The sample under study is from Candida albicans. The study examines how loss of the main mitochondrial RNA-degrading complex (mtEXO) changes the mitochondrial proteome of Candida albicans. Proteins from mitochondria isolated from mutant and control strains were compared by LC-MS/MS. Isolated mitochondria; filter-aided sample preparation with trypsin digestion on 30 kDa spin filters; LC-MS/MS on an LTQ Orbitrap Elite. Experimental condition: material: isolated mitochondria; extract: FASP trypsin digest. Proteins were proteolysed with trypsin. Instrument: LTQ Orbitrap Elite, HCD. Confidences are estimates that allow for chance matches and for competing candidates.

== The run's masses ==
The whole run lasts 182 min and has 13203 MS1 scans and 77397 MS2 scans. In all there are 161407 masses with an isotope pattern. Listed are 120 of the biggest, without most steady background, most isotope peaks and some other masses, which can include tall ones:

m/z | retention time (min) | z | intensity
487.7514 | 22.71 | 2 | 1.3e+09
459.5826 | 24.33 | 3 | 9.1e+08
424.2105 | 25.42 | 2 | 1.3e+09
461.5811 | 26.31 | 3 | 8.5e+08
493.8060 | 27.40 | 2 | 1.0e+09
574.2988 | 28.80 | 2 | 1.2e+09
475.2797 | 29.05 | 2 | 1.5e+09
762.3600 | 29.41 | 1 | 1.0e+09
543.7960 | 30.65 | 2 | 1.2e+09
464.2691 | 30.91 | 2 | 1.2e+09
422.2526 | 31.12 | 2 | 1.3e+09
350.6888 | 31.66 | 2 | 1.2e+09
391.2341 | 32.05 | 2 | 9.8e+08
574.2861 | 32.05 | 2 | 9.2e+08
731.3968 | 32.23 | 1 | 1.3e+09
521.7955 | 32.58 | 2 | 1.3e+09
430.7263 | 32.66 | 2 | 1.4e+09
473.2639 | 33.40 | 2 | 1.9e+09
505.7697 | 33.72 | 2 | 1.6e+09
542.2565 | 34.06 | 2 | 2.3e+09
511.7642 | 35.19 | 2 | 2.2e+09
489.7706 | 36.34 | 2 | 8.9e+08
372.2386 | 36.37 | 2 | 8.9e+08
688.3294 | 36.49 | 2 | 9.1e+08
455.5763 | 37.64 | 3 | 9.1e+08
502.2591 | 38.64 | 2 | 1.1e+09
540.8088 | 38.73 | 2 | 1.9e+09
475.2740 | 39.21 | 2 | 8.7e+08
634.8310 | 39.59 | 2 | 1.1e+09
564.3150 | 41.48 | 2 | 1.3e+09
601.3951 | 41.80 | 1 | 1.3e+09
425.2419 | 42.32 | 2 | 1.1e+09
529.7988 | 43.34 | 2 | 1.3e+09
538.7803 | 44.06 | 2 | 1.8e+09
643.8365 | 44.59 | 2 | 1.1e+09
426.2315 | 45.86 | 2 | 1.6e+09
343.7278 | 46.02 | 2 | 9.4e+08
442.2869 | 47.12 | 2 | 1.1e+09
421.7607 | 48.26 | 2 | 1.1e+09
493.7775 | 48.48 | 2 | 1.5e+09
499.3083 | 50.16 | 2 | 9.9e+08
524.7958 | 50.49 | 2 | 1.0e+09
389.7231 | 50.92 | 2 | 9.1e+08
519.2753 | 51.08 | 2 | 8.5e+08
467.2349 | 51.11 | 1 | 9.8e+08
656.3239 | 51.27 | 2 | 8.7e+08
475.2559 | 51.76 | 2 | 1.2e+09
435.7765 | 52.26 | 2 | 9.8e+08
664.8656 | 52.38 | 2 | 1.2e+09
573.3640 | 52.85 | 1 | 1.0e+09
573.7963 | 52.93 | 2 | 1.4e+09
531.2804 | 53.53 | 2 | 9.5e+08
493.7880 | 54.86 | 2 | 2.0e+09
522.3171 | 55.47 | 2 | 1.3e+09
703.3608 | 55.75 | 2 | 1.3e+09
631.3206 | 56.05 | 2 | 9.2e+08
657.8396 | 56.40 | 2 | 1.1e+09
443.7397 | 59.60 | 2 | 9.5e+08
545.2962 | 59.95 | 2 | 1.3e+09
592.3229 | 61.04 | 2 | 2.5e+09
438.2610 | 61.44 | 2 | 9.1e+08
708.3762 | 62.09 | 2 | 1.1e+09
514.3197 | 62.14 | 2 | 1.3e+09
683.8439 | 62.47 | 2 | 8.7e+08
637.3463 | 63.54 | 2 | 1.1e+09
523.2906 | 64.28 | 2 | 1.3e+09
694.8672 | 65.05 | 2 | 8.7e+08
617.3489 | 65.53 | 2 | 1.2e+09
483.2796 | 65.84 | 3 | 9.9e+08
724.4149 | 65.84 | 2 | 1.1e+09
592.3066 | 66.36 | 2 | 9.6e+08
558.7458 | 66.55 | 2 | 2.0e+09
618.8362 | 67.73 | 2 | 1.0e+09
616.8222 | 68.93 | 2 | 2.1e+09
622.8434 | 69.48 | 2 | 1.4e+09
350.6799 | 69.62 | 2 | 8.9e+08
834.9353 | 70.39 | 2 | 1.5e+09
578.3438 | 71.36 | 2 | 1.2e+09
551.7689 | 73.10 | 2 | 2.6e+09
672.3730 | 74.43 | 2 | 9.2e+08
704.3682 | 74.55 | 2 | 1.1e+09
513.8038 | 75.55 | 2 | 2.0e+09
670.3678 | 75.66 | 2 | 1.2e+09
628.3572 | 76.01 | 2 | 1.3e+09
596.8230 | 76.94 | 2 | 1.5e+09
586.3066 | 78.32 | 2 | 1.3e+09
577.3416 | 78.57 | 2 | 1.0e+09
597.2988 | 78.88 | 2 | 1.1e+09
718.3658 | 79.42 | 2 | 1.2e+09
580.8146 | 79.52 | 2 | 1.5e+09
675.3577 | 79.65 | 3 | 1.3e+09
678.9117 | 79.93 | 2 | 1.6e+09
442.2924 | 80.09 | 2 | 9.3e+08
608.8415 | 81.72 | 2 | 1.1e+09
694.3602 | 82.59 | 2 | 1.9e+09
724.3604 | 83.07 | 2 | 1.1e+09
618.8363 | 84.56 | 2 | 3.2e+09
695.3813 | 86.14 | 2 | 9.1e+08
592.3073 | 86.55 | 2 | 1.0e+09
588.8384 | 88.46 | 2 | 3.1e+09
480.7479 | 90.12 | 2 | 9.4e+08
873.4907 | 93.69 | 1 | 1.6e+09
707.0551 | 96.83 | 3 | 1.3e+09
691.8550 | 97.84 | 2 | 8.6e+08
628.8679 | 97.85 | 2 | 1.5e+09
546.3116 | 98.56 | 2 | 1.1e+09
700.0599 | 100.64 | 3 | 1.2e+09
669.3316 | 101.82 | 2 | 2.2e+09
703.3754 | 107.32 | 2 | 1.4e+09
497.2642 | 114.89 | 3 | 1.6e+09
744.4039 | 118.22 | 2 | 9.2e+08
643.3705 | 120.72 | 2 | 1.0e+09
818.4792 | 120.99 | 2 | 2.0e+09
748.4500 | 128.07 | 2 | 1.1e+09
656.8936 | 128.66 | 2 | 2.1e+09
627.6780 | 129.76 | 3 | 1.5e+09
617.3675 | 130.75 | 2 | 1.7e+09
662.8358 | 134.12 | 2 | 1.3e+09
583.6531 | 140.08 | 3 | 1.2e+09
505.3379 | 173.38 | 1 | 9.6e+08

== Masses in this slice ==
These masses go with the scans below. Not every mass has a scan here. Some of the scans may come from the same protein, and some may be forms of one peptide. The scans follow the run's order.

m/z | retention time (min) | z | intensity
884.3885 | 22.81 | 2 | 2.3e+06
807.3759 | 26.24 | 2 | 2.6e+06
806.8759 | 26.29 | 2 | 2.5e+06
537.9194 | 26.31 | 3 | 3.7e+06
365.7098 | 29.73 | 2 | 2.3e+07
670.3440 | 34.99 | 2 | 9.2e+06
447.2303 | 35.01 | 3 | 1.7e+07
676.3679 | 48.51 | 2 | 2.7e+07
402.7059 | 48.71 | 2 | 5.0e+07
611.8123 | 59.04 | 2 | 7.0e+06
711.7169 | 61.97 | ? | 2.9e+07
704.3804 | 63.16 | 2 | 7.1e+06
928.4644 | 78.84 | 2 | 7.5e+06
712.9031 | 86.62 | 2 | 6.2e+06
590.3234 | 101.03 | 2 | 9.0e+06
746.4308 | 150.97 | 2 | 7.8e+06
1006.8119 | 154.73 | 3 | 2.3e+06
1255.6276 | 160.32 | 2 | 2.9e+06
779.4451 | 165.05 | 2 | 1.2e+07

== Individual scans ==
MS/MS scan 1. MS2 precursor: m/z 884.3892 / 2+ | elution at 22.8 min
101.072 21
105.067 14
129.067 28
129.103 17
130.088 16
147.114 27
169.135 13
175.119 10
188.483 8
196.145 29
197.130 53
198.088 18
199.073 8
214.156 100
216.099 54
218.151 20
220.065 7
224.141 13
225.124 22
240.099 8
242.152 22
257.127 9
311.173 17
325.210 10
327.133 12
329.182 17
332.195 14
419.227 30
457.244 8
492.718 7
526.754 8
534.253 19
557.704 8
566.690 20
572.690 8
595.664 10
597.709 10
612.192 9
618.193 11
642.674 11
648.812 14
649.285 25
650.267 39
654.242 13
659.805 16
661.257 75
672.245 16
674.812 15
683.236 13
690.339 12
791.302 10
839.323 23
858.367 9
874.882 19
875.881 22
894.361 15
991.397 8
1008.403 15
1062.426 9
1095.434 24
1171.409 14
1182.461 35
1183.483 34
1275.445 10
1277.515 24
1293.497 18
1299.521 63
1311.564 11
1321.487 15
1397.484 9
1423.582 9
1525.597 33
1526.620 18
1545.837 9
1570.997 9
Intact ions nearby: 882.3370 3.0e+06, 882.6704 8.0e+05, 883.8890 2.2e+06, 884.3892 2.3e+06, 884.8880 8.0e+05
Hits:
#1 QISQQSSNNMDDSNAK with an M+1 precursor 99%
From: Exocyst complex component SEC5 (SEC5, A0A1D8PQC5)
Ions assigned:
* 147.114 = y1
* 218.151 = y2
* 332.195 = y3
* 419.227 = y4
* 534.253 = y5
* 649.285 = y6
* 894.361 = y8
* 1008.403 = y9
* 1095.434 = y10
* 1182.461 = y11
* 1525.597 = y14
* 242.152 = b2
* 329.182 = b3
* 457.244 = b4
* 129.103 = y1-H2O
* 130.088 = y1-NH3
* 991.397 = y9-NH3
* 1293.497 = y12-NH3
* 224.141 = b2-H2O
* 225.124 = b2-NH3
* 311.173 = b3-H2O
* 101.072 = a1
* 214.156 = a2
* 874.882 = parent-H2O^2+

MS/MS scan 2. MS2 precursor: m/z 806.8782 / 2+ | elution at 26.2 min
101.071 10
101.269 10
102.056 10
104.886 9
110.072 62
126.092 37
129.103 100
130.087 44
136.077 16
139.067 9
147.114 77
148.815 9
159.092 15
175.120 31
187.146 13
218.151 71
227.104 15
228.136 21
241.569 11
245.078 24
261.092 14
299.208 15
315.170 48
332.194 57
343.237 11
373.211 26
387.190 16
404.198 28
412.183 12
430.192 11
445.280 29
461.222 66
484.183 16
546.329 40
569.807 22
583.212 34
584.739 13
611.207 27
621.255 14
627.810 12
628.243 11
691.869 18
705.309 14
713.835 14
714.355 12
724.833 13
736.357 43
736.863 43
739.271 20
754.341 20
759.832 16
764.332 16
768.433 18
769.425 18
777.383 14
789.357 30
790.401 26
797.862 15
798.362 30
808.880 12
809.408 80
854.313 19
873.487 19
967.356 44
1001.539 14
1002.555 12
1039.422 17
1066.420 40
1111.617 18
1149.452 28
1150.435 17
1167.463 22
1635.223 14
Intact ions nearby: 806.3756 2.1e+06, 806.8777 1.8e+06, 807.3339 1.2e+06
Hits:
#1 DENDHQNNVTLNAK with an M+1 precursor 99%
From: Uncharacterized protein (CAALFM_C306690CA, A0A1D8PKK2)
Ions assigned:
* 147.114 = y1
* 218.151 = y2
* 332.194 = y3
* 445.280 = y4
* 546.329 = y5
* 873.487 = y8
* 1001.539 = y9
* 569.807 = y10^2+
* 245.078 = b2
* 611.207 = b5
* 739.271 = b6
* 967.356 = b8
* 484.183 = b8^2+
* 1066.420 = b9
* 1167.463 = b10
* 129.103 = y1-H2O
* 130.087 = y1-NH3
* 315.170 = y3-NH3
* 1149.452 = b10-H2O
* 1150.435 = b10-NH3
* 583.212 = a5
* 797.862 = parent-NH3^2+
* 101.071 = immonium Q
* 102.056 = immonium E
* 110.072 = immonium H
* 798.362 = parent-NH3^2+ iso1

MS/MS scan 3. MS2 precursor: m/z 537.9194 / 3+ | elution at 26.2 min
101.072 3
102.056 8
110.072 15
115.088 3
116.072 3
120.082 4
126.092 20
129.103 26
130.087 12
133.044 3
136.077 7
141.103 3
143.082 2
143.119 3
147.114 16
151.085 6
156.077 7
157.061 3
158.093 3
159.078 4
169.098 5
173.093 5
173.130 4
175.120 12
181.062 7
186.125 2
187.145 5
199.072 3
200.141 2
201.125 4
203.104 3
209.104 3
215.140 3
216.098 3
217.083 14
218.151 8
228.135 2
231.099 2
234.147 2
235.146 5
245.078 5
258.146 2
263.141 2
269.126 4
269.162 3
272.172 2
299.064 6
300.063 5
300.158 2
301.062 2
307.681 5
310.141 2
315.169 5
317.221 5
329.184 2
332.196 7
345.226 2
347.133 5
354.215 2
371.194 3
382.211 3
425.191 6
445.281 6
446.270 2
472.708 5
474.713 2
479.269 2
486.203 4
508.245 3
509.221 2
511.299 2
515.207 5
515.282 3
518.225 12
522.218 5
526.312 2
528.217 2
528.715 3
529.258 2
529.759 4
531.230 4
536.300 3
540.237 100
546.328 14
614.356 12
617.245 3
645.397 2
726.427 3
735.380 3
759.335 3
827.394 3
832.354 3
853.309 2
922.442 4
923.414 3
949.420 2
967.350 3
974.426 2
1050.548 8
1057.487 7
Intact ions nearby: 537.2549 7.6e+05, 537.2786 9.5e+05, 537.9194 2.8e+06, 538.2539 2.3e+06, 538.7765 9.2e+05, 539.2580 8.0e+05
Hits:
#1 DENDHQNNVTLNAK 99%
From: Uncharacterized protein (CAALFM_C306690CA, A0A1D8PKK2)
Ions assigned:
* 147.114 = y1
* 218.151 = y2
* 332.196 = y3
* 445.281 = y4
* 546.328 = y5
* 645.397 = y6
* 245.078 = b2
* 853.309 = b7
* 967.350 = b8
* 129.103 = y1-H2O
* 130.087 = y1-NH3
* 200.141 = y2-H2O
* 201.125 = y2-NH3
* 315.169 = y3-NH3
* 217.083 = a2
* 101.072 = immonium Q
* 102.056 = immonium E
* 110.072 = immonium H

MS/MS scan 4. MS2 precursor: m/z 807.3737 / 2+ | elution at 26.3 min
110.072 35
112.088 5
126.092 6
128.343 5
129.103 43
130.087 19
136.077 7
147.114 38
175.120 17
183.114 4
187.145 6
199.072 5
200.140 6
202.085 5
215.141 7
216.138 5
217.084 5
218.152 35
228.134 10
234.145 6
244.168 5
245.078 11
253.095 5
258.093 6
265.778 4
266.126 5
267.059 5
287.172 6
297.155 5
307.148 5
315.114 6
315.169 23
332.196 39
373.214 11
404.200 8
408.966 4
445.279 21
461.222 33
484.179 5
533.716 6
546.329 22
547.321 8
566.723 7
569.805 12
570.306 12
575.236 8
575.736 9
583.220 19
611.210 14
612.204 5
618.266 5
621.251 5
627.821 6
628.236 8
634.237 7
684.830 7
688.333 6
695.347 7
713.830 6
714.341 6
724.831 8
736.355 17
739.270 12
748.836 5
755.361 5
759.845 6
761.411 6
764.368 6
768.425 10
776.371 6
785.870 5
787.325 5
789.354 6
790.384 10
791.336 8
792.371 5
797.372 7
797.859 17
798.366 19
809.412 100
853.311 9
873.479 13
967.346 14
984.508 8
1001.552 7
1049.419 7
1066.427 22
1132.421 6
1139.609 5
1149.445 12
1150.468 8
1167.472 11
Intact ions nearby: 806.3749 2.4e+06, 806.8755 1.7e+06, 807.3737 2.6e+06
Hits:
#1 DENDHQNNVTLNAK with an M+2 precursor 90%
From: Uncharacterized protein (CAALFM_C306690CA, A0A1D8PKK2)
Ions assigned:
* 147.114 = y1
* 218.152 = y2
* 332.196 = y3
* 445.279 = y4
* 546.329 = y5
* 873.479 = y8
* 1001.552 = y9
* 569.805 = y10^2+
* 245.078 = b2
* 611.210 = b5
* 739.270 = b6
* 853.311 = b7
* 967.346 = b8
* 484.179 = b8^2+
* 1066.427 = b9
* 533.716 = b9^2+
* 1167.472 = b10
* 129.103 = y1-H2O
* 130.087 = y1-NH3
* 200.140 = y2-H2O
* 315.169 = y3-NH3
* 984.508 = y9-NH3
* 575.236 = b10-H2O^2+
* 217.084 = a2
* 797.372 = parent-H2O^2+
* 797.859 = parent-NH3^2+
* 187.145 = int. TL-CO
* 215.141 = int. TL
* 228.134 = int. LN
* 253.095 = int. DH
* 266.126 = int. HQ
* 110.072 = immonium H
* 570.306 = y10^2+ iso1
* 575.736 = b10-H2O^2+ iso1
* 798.366 = parent-NH3^2+ iso1

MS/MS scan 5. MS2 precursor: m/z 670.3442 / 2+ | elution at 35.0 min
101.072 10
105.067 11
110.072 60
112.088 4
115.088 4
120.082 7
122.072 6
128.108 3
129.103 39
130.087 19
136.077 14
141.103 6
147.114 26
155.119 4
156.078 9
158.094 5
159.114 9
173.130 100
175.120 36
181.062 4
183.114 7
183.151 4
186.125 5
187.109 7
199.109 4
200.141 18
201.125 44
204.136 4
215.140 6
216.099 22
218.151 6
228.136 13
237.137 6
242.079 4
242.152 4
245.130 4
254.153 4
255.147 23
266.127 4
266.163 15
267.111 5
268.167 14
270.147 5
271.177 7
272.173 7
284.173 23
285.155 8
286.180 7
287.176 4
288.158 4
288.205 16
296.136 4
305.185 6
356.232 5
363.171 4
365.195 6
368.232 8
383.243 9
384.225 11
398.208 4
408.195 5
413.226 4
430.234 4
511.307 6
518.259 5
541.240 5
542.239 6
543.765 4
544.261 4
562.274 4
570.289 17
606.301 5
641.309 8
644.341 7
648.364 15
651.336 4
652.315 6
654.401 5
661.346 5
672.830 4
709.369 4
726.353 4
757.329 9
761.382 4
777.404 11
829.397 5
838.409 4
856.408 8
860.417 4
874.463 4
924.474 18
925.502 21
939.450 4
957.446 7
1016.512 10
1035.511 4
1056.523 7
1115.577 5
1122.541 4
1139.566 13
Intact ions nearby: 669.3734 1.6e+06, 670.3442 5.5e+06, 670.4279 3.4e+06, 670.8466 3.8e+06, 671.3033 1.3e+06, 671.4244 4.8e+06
Hits:
#1 SLSQFEHQVHK 99%
From: Exocyst complex component SEC5 (SEC5, A0A1D8PQC5)
Ions assigned:
* 147.114 = y1
* 284.173 = y2
* 383.243 = y3
* 511.307 = y4
* 648.364 = y5
* 777.404 = y6
* 924.474 = y7
* 1139.566 = y9
* 570.289 = y9^2+
* 201.125 = b2
* 288.158 = b3
* 829.397 = b7
* 957.446 = b8
* 1056.523 = b9
* 129.103 = y1-H2O
* 130.087 = y1-NH3
* 266.163 = y2-H2O
* 1035.511 = y8-NH3
* 518.259 = y8-NH3^2+
* 1122.541 = y9-NH3
* 183.114 = b2-H2O
* 270.147 = b3-H2O
* 398.208 = b4-H2O
* 939.450 = b8-H2O
* 173.130 = a2
* 661.346 = parent-H2O^2+
* 200.141 = int. QV-CO
* 216.099 = int. SQ
* 228.136 = int. QV
* 237.137 = int. VH
* 266.127 = int. HQ
* 267.111 = int. EH
* 363.171 = int. SQF
* 365.195 = int. HQV
* 542.239 = int. QFEH
* 101.072 = immonium Q
* 110.072 = immonium H
* 120.082 = immonium F

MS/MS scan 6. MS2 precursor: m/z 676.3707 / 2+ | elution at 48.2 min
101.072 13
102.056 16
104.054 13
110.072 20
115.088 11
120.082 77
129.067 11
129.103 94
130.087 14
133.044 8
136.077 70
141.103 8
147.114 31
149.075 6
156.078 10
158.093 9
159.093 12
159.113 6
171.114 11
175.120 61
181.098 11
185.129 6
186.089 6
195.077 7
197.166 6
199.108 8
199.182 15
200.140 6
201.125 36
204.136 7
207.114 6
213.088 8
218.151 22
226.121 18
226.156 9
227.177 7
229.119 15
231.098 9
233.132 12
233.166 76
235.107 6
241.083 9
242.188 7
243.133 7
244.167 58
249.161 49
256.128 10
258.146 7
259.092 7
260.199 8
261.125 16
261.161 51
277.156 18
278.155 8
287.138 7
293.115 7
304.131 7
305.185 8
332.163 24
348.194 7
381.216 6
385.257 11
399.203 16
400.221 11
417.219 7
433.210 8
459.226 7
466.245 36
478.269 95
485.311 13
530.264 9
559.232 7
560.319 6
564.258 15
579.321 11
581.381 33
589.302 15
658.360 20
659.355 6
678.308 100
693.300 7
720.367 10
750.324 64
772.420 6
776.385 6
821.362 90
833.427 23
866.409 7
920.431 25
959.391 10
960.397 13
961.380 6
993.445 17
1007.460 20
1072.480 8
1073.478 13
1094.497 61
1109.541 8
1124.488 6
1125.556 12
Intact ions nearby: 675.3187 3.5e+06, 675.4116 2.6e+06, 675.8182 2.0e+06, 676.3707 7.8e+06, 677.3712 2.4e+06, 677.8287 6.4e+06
Hits: not identified

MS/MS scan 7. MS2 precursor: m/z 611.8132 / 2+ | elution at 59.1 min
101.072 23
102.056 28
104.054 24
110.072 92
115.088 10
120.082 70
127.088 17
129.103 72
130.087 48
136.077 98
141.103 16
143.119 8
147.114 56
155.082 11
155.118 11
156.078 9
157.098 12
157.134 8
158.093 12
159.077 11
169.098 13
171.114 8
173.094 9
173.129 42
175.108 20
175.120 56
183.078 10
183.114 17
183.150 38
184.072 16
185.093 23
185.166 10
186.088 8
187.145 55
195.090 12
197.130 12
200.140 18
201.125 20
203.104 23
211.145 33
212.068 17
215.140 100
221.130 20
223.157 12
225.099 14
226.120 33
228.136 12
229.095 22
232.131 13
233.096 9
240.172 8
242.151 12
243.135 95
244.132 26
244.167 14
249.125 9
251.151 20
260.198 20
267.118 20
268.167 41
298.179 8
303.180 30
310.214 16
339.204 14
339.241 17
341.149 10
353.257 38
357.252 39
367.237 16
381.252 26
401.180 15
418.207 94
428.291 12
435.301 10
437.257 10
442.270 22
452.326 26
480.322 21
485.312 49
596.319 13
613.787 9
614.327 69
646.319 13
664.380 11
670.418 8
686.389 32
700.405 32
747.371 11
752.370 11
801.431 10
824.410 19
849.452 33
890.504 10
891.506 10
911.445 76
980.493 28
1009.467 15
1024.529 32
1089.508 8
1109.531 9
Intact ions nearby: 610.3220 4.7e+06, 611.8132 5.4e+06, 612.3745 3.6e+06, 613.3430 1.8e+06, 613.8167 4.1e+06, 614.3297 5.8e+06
Hits:
#1 LEMYSNPQLK 99%
From: Complex 1 LYR protein domain-containing protein (CAALFM_C401990WA, A0A1D8PLE7)
Ions assigned:
* 147.114 = y1
* 260.198 = y2
* 485.312 = y4
* 686.389 = y6
* 849.452 = y7
* 980.493 = y8
* 1109.531 = y9
* 243.135 = b2
* 129.103 = y1-H2O
* 130.087 = y1-NH3
* 215.140 = a2
* 339.204 = int. PQL
* 101.072 = immonium Q
* 102.056 = immonium E
* 104.054 = immonium M
* 136.077 = immonium Y

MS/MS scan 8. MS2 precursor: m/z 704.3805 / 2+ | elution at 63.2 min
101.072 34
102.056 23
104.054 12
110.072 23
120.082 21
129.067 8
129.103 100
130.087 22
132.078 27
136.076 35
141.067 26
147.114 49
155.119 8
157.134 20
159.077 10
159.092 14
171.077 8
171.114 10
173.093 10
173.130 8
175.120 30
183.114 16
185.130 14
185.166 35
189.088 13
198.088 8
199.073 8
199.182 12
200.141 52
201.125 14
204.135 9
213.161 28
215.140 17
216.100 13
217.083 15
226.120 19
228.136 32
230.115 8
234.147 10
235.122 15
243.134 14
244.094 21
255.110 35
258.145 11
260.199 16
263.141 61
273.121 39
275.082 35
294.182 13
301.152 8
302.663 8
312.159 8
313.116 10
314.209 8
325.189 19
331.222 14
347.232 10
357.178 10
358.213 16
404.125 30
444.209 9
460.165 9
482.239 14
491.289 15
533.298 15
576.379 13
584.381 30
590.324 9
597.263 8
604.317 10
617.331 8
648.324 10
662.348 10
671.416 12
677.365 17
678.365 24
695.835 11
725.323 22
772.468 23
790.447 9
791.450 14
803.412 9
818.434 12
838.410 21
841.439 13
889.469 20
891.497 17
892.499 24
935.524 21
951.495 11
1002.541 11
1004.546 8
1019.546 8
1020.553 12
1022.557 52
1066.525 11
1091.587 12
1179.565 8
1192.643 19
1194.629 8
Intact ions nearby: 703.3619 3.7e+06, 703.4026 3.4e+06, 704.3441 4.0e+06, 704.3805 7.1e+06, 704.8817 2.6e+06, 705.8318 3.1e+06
Hits:
#1 GTNISYTSPQVLK 99%
From: Exocyst complex component SEC5 (SEC5, A0A1D8PQC5)
Ions assigned:
* 147.114 = y1
* 260.199 = y2
* 584.381 = y5
* 671.416 = y6
* 772.468 = y7
* 935.524 = y8
* 1022.557 = y9
* 159.077 = b2
* 273.121 = b3
* 129.103 = y1-H2O
* 130.087 = y1-NH3
* 1004.546 = y9-H2O
* 141.067 = b2-H2O
* 255.110 = b3-H2O
* 325.189 = int. PQV
* 101.072 = immonium Q
* 136.076 = immonium Y

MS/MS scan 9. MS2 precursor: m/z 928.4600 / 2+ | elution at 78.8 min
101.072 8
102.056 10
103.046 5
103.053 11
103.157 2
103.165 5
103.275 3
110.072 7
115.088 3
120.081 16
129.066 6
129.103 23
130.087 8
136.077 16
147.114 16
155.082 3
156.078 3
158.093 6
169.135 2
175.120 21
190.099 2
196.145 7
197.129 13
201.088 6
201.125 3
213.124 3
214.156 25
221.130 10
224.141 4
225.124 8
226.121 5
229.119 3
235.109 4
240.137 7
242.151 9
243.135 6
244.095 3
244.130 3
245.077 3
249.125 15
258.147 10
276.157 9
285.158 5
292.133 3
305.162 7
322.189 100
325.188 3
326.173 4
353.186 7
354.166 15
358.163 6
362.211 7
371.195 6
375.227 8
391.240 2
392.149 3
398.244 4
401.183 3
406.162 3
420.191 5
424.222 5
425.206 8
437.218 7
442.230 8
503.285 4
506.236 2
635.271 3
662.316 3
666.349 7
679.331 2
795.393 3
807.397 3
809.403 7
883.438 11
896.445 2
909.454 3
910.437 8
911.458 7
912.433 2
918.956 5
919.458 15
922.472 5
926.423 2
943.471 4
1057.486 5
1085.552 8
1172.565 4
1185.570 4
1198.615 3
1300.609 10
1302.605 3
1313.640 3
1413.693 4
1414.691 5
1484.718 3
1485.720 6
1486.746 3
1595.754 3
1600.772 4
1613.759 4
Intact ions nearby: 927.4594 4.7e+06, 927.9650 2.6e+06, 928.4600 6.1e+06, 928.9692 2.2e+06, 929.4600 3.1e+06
Hits:
#1 QIEAIDKDFEYQVEK with an M+1 precursor 90%
From: Exocyst complex component SEC5 (SEC5, A0A1D8PQC5)
Ions assigned:
* 147.114 = y1
* 276.157 = y2
* 375.227 = y3
* 503.285 = y4
* 666.349 = y5
* 795.393 = y6
* 1057.486 = y8
* 1185.570 = y9
* 1300.609 = y10
* 1413.693 = y11
* 1484.718 = y12
* 1613.759 = y13
* 807.397 = y13^2+
* 242.151 = b2
* 371.195 = b3
* 442.230 = b4
* 129.103 = y1-H2O
* 130.087 = y1-NH3
* 258.147 = y2-H2O
* 1595.754 = y13-H2O
* 224.141 = b2-H2O
* 225.124 = b2-NH3
* 353.186 = b3-H2O
* 354.166 = b3-NH3
* 424.222 = b4-H2O
* 425.206 = b4-NH3
* 896.445 = b8-NH3
* 1172.565 = b10-NH3
* 101.072 = a1
* 214.156 = a2
* 918.956 = parent-H2O^2+
* 919.458 = parent-NH3^2+
* 392.149 = int. DFE
* 102.056 = immonium E
* 120.081 = immonium F
* 136.077 = immonium Y
* 1414.691 = y11 iso1
* 1485.720 = y12 iso1

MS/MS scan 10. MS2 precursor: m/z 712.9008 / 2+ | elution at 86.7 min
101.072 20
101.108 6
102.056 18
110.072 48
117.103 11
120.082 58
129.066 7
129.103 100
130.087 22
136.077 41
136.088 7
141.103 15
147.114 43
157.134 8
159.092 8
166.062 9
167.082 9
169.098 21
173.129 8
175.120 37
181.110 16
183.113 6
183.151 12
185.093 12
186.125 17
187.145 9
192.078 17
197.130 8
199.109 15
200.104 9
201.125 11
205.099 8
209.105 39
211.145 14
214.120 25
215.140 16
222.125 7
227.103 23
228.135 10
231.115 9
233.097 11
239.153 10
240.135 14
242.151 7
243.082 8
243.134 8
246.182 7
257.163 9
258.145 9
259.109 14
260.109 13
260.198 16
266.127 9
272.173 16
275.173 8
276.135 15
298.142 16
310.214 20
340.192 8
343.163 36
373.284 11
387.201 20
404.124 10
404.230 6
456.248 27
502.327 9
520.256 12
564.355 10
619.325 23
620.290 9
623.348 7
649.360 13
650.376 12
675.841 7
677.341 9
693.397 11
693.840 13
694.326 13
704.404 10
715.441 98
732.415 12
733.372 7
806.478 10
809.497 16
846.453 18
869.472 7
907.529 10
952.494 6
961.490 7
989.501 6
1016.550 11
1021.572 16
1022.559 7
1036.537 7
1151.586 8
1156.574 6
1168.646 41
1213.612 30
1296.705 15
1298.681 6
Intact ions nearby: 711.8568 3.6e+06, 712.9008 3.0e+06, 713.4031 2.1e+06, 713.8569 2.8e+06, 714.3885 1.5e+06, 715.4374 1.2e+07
Hits:
#1 KQFNTIEYLIR 99%
From: Complex 1 LYR protein domain-containing protein (CAALFM_C401990WA, A0A1D8PLE7)
Ions assigned:
* 175.120 = y1
* 564.355 = y4
* 693.397 = y5
* 806.478 = y6
* 907.529 = y7
* 1021.572 = y8
* 1168.646 = y9
* 1296.705 = y10
* 257.163 = b2
* 404.230 = b3
* 619.325 = b5
* 732.415 = b6
* 239.153 = b2-H2O
* 240.135 = b2-NH3
* 387.201 = b3-NH3
* 101.108 = a1
* 101.072 = immonium Q
* 102.056 = immonium E
* 120.082 = immonium F
* 136.077 = immonium Y

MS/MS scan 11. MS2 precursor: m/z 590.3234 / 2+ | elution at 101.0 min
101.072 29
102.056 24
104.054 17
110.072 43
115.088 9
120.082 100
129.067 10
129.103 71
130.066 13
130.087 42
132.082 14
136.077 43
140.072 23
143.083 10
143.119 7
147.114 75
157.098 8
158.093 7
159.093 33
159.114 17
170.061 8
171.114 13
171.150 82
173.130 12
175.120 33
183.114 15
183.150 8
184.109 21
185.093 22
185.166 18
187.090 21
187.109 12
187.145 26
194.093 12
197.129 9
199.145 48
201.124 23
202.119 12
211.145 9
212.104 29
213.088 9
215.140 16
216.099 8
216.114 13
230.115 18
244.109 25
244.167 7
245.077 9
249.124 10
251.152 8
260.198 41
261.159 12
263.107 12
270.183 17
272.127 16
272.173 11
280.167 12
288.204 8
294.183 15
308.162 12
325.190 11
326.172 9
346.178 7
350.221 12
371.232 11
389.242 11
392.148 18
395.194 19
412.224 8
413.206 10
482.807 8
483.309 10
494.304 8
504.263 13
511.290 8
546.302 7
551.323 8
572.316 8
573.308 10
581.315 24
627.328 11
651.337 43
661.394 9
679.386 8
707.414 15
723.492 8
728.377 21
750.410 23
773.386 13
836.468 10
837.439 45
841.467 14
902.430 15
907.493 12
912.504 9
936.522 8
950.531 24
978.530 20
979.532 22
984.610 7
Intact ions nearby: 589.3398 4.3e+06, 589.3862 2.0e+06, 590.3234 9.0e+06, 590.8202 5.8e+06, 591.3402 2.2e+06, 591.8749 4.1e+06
Hits:
#1 QTLSVFDELK 90%
From: Adenylyl cyclase-associated protein (SRV2, Q5A6P9)
Ions assigned:
* 147.114 = y1
* 260.198 = y2
* 389.242 = y3
* 504.263 = y4
* 651.337 = y5
* 326.172 = y5^2+
* 750.410 = y6
* 837.439 = y7
* 950.531 = y8
* 230.115 = b2
* 129.103 = y1-H2O
* 130.087 = y1-NH3
* 371.232 = y3-H2O
* 212.104 = b2-H2O
* 213.088 = b2-NH3
* 325.190 = b3-H2O
* 412.224 = b4-H2O
* 413.206 = b4-NH3
* 511.290 = b5-H2O
* 773.386 = b7-H2O
* 902.430 = b8-H2O
* 101.072 = a1
* 202.119 = a2
* 581.315 = parent-H2O^2+
* 392.148 = int. FDE
* 102.056 = immonium E
* 120.082 = immonium F
Likely co-fragmented peptide: VVAAEGVGSLFK, 2+, precursor 588.84. Ions: b2 199.145, b3 270.183, y2 294.183, y5 551.323, y7 707.414, y9 907.493, y10 978.530

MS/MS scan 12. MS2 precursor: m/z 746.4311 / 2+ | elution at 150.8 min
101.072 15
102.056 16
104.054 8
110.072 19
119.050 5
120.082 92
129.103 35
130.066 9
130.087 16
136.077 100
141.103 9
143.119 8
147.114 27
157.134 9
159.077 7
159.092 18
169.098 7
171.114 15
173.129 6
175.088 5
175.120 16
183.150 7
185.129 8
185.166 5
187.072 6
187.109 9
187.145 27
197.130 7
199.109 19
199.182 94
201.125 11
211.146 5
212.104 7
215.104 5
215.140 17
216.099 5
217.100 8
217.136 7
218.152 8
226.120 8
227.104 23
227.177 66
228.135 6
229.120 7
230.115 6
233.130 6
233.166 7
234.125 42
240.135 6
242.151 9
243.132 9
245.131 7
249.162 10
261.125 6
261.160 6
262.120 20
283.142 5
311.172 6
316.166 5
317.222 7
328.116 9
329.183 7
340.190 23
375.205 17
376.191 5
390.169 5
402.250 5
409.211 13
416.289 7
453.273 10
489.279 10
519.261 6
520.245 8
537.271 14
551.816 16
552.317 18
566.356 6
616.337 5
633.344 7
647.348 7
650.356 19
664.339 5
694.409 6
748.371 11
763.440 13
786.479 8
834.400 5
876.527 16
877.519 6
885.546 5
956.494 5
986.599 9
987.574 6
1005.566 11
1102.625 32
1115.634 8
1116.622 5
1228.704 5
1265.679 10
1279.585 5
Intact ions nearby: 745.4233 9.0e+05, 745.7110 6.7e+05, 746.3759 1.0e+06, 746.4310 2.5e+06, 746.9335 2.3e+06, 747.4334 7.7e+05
Hits:
#1 IIYPELLLQFDK 99%
From: Exocyst complex component SEC5 (SEC5, A0A1D8PQC5)
Ions assigned:
* 147.114 = y1
* 409.211 = y3
* 537.271 = y4
* 650.356 = y5
* 763.440 = y6
* 876.527 = y7
* 1005.566 = y8
* 1102.625 = y9
* 551.816 = y9^2+
* 1265.679 = y10
* 633.344 = y10^2+
* 227.177 = b2
* 616.337 = b5
* 129.103 = y1-H2O
* 130.087 = y1-NH3
* 519.261 = y4-H2O
* 520.245 = y4-NH3
* 199.182 = a2
* 199.109 = int. PE-CO
* 227.104 = int. PE
* 233.130 = int. YP-CO
* 242.151 = int. LQ
* 261.125 = int. YP
* 340.190 = int. PEL
* 390.169 = int. YPE
* 453.273 = int. PELL
* 566.356 = int. PELLL
* 101.072 = immonium Q
* 102.056 = immonium E
* 120.082 = immonium F
* 136.077 = immonium Y
* 552.317 = y9^2+ iso1

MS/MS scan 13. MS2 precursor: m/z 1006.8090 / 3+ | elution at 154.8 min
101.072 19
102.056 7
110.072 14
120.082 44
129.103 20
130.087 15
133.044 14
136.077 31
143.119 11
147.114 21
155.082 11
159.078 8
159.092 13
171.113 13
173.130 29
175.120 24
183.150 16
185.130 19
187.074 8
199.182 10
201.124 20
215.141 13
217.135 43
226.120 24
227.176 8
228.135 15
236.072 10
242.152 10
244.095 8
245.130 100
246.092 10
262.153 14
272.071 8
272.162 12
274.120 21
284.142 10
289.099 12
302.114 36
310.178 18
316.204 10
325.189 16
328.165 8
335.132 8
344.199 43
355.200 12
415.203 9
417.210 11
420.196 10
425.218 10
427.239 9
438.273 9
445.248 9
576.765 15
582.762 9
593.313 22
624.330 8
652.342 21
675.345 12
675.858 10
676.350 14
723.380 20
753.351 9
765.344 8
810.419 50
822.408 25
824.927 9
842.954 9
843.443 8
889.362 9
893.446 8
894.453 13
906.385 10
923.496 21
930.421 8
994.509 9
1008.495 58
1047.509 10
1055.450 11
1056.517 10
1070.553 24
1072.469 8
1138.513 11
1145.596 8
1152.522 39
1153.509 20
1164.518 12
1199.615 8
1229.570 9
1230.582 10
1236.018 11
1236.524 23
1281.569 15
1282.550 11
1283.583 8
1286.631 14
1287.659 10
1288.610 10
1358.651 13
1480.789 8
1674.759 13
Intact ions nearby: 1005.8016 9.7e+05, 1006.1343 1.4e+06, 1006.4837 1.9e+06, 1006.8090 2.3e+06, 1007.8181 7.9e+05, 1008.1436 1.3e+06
Hits: no confident match

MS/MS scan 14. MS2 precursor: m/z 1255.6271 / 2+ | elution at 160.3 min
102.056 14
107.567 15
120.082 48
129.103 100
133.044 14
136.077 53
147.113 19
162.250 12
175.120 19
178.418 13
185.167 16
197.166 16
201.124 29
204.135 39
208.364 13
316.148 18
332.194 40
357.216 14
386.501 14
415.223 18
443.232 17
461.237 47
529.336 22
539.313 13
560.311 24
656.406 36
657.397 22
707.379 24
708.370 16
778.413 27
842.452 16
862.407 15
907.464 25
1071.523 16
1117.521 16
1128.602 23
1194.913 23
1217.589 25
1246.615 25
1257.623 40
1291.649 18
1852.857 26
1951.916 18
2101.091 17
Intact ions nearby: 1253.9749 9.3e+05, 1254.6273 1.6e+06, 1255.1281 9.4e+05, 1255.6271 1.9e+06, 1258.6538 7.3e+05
Hits:
#1 KIDSLVGESAQYFYEAFVEQGK with an M+2 precursor 99%
From: Adenylyl cyclase-associated protein (SRV2, Q5A6P9)
Ions assigned:
* 147.113 = y1
* 204.135 = y2
* 332.194 = y3
* 461.237 = y4
* 560.311 = y5
* 707.379 = y6
* 778.413 = y7
* 907.464 = y8
* 1217.589 = y10
* 1852.857 = y16
* 1951.916 = y17
* 357.216 = b3
* 656.406 = b6
* 842.452 = b8
* 1128.602 = b11
* 1291.649 = b12
* 129.103 = y1-H2O
* 443.232 = y4-H2O
* 539.313 = b5-H2O
* 201.124 = int. SL
* 415.223 = int. DSLV
* 102.056 = immonium E
* 120.082 = immonium F
* 136.077 = immonium Y

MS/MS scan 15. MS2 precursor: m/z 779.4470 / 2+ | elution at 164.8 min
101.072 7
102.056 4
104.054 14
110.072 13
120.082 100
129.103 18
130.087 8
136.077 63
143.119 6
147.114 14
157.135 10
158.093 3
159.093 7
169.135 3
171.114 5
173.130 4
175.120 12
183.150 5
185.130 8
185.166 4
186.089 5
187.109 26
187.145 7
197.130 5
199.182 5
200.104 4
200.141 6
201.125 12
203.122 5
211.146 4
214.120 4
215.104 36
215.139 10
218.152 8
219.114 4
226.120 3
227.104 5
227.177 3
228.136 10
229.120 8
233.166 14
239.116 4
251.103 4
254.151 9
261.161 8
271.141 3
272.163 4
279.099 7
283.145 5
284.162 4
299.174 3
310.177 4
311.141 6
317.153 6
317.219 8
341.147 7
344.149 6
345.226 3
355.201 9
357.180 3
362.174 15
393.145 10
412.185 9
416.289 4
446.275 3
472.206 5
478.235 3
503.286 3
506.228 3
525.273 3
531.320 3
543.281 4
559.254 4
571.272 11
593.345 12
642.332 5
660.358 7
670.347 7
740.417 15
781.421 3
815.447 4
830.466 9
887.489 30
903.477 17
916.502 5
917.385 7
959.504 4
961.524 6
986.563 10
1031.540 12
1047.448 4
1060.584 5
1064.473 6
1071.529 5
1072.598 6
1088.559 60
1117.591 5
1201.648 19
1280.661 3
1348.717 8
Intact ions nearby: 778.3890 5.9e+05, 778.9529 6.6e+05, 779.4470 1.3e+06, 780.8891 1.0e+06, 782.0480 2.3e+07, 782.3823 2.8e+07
Hits:
#1 ASLTIIDDILNIEK 65%
From: Exocyst complex component SEC5 (SEC5, A0A1D8PQC5), if the peptide is right
Ions assigned:
* 147.114 = y1
* 503.286 = y4
* 959.504 = y8
* 1072.598 = y9
* 593.345 = y10^2+
* 272.163 = b3
* 129.103 = y1-H2O
* 130.087 = y1-NH3
* 254.151 = b3-H2O
* 355.201 = b4-H2O
* 102.056 = immonium E

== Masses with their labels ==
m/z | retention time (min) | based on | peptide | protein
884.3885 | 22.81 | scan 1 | QISQQSSNNMDDSNAK with an M+1 precursor | SEC5
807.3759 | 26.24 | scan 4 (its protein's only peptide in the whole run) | DENDHQNNVTLNAK with an M+2 precursor | Uncharacterized protein (A0A1D8PKK2) (rests on one peptide)
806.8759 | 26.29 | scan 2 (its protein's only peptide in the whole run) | DENDHQNNVTLNAK with an M+1 precursor | Uncharacterized protein (A0A1D8PKK2) (rests on one peptide)
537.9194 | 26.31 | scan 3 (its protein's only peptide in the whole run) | DENDHQNNVTLNAK | Uncharacterized protein (A0A1D8PKK2) (rests on one peptide)
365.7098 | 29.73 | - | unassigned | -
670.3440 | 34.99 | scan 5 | SLSQFEHQVHK | SEC5
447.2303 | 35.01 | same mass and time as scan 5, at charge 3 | SLSQFEHQVHK | SEC5
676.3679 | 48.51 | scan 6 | unassigned | -
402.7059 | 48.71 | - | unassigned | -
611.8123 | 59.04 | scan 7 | LEMYSNPQLK | Complex 1 LYR protein domain-containing protein (A0A1D8PLE7)
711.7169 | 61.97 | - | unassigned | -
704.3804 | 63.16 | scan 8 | GTNISYTSPQVLK | SEC5
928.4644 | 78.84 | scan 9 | QIEAIDKDFEYQVEK with an M+1 precursor | SEC5
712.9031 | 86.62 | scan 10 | KQFNTIEYLIR | Complex 1 LYR protein domain-containing protein (A0A1D8PLE7)
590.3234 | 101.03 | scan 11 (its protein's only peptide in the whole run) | QTLSVFDELK | SRV2 (rests on one peptide)
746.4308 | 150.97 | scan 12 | IIYPELLLQFDK | SEC5
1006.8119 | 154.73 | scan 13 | unassigned | -
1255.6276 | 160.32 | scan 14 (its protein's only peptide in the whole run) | KIDSLVGESAQYFYEAFVEQGK with an M+2 precursor | SRV2 (rests on one peptide)
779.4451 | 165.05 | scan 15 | ASLTIIDDILNIEK (uncertain) | SEC5, if the peptide is right

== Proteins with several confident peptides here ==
- Scans 1, 5, 8, 9 and 12: 5 peptides of Exocyst complex component SEC5 (SEC5, A0A1D8PQC5). These scans cover residues 92-102, 347-361, 707-722, 741-752 and 812-824 of its 959 residues. Scan 15 may belong here too.
- Scans 7 and 10: 2 peptides of Complex 1 LYR protein domain-containing protein (CAALFM_C401990WA, A0A1D8PLE7). These scans cover residues 50-60 and 66-75 of its 78 residues.
- Scans 11 and 14: 2 peptides of Adenylyl cyclase-associated protein (SRV2, Q5A6P9). These scans cover residues 111-132 and 233-242 of its 545 residues.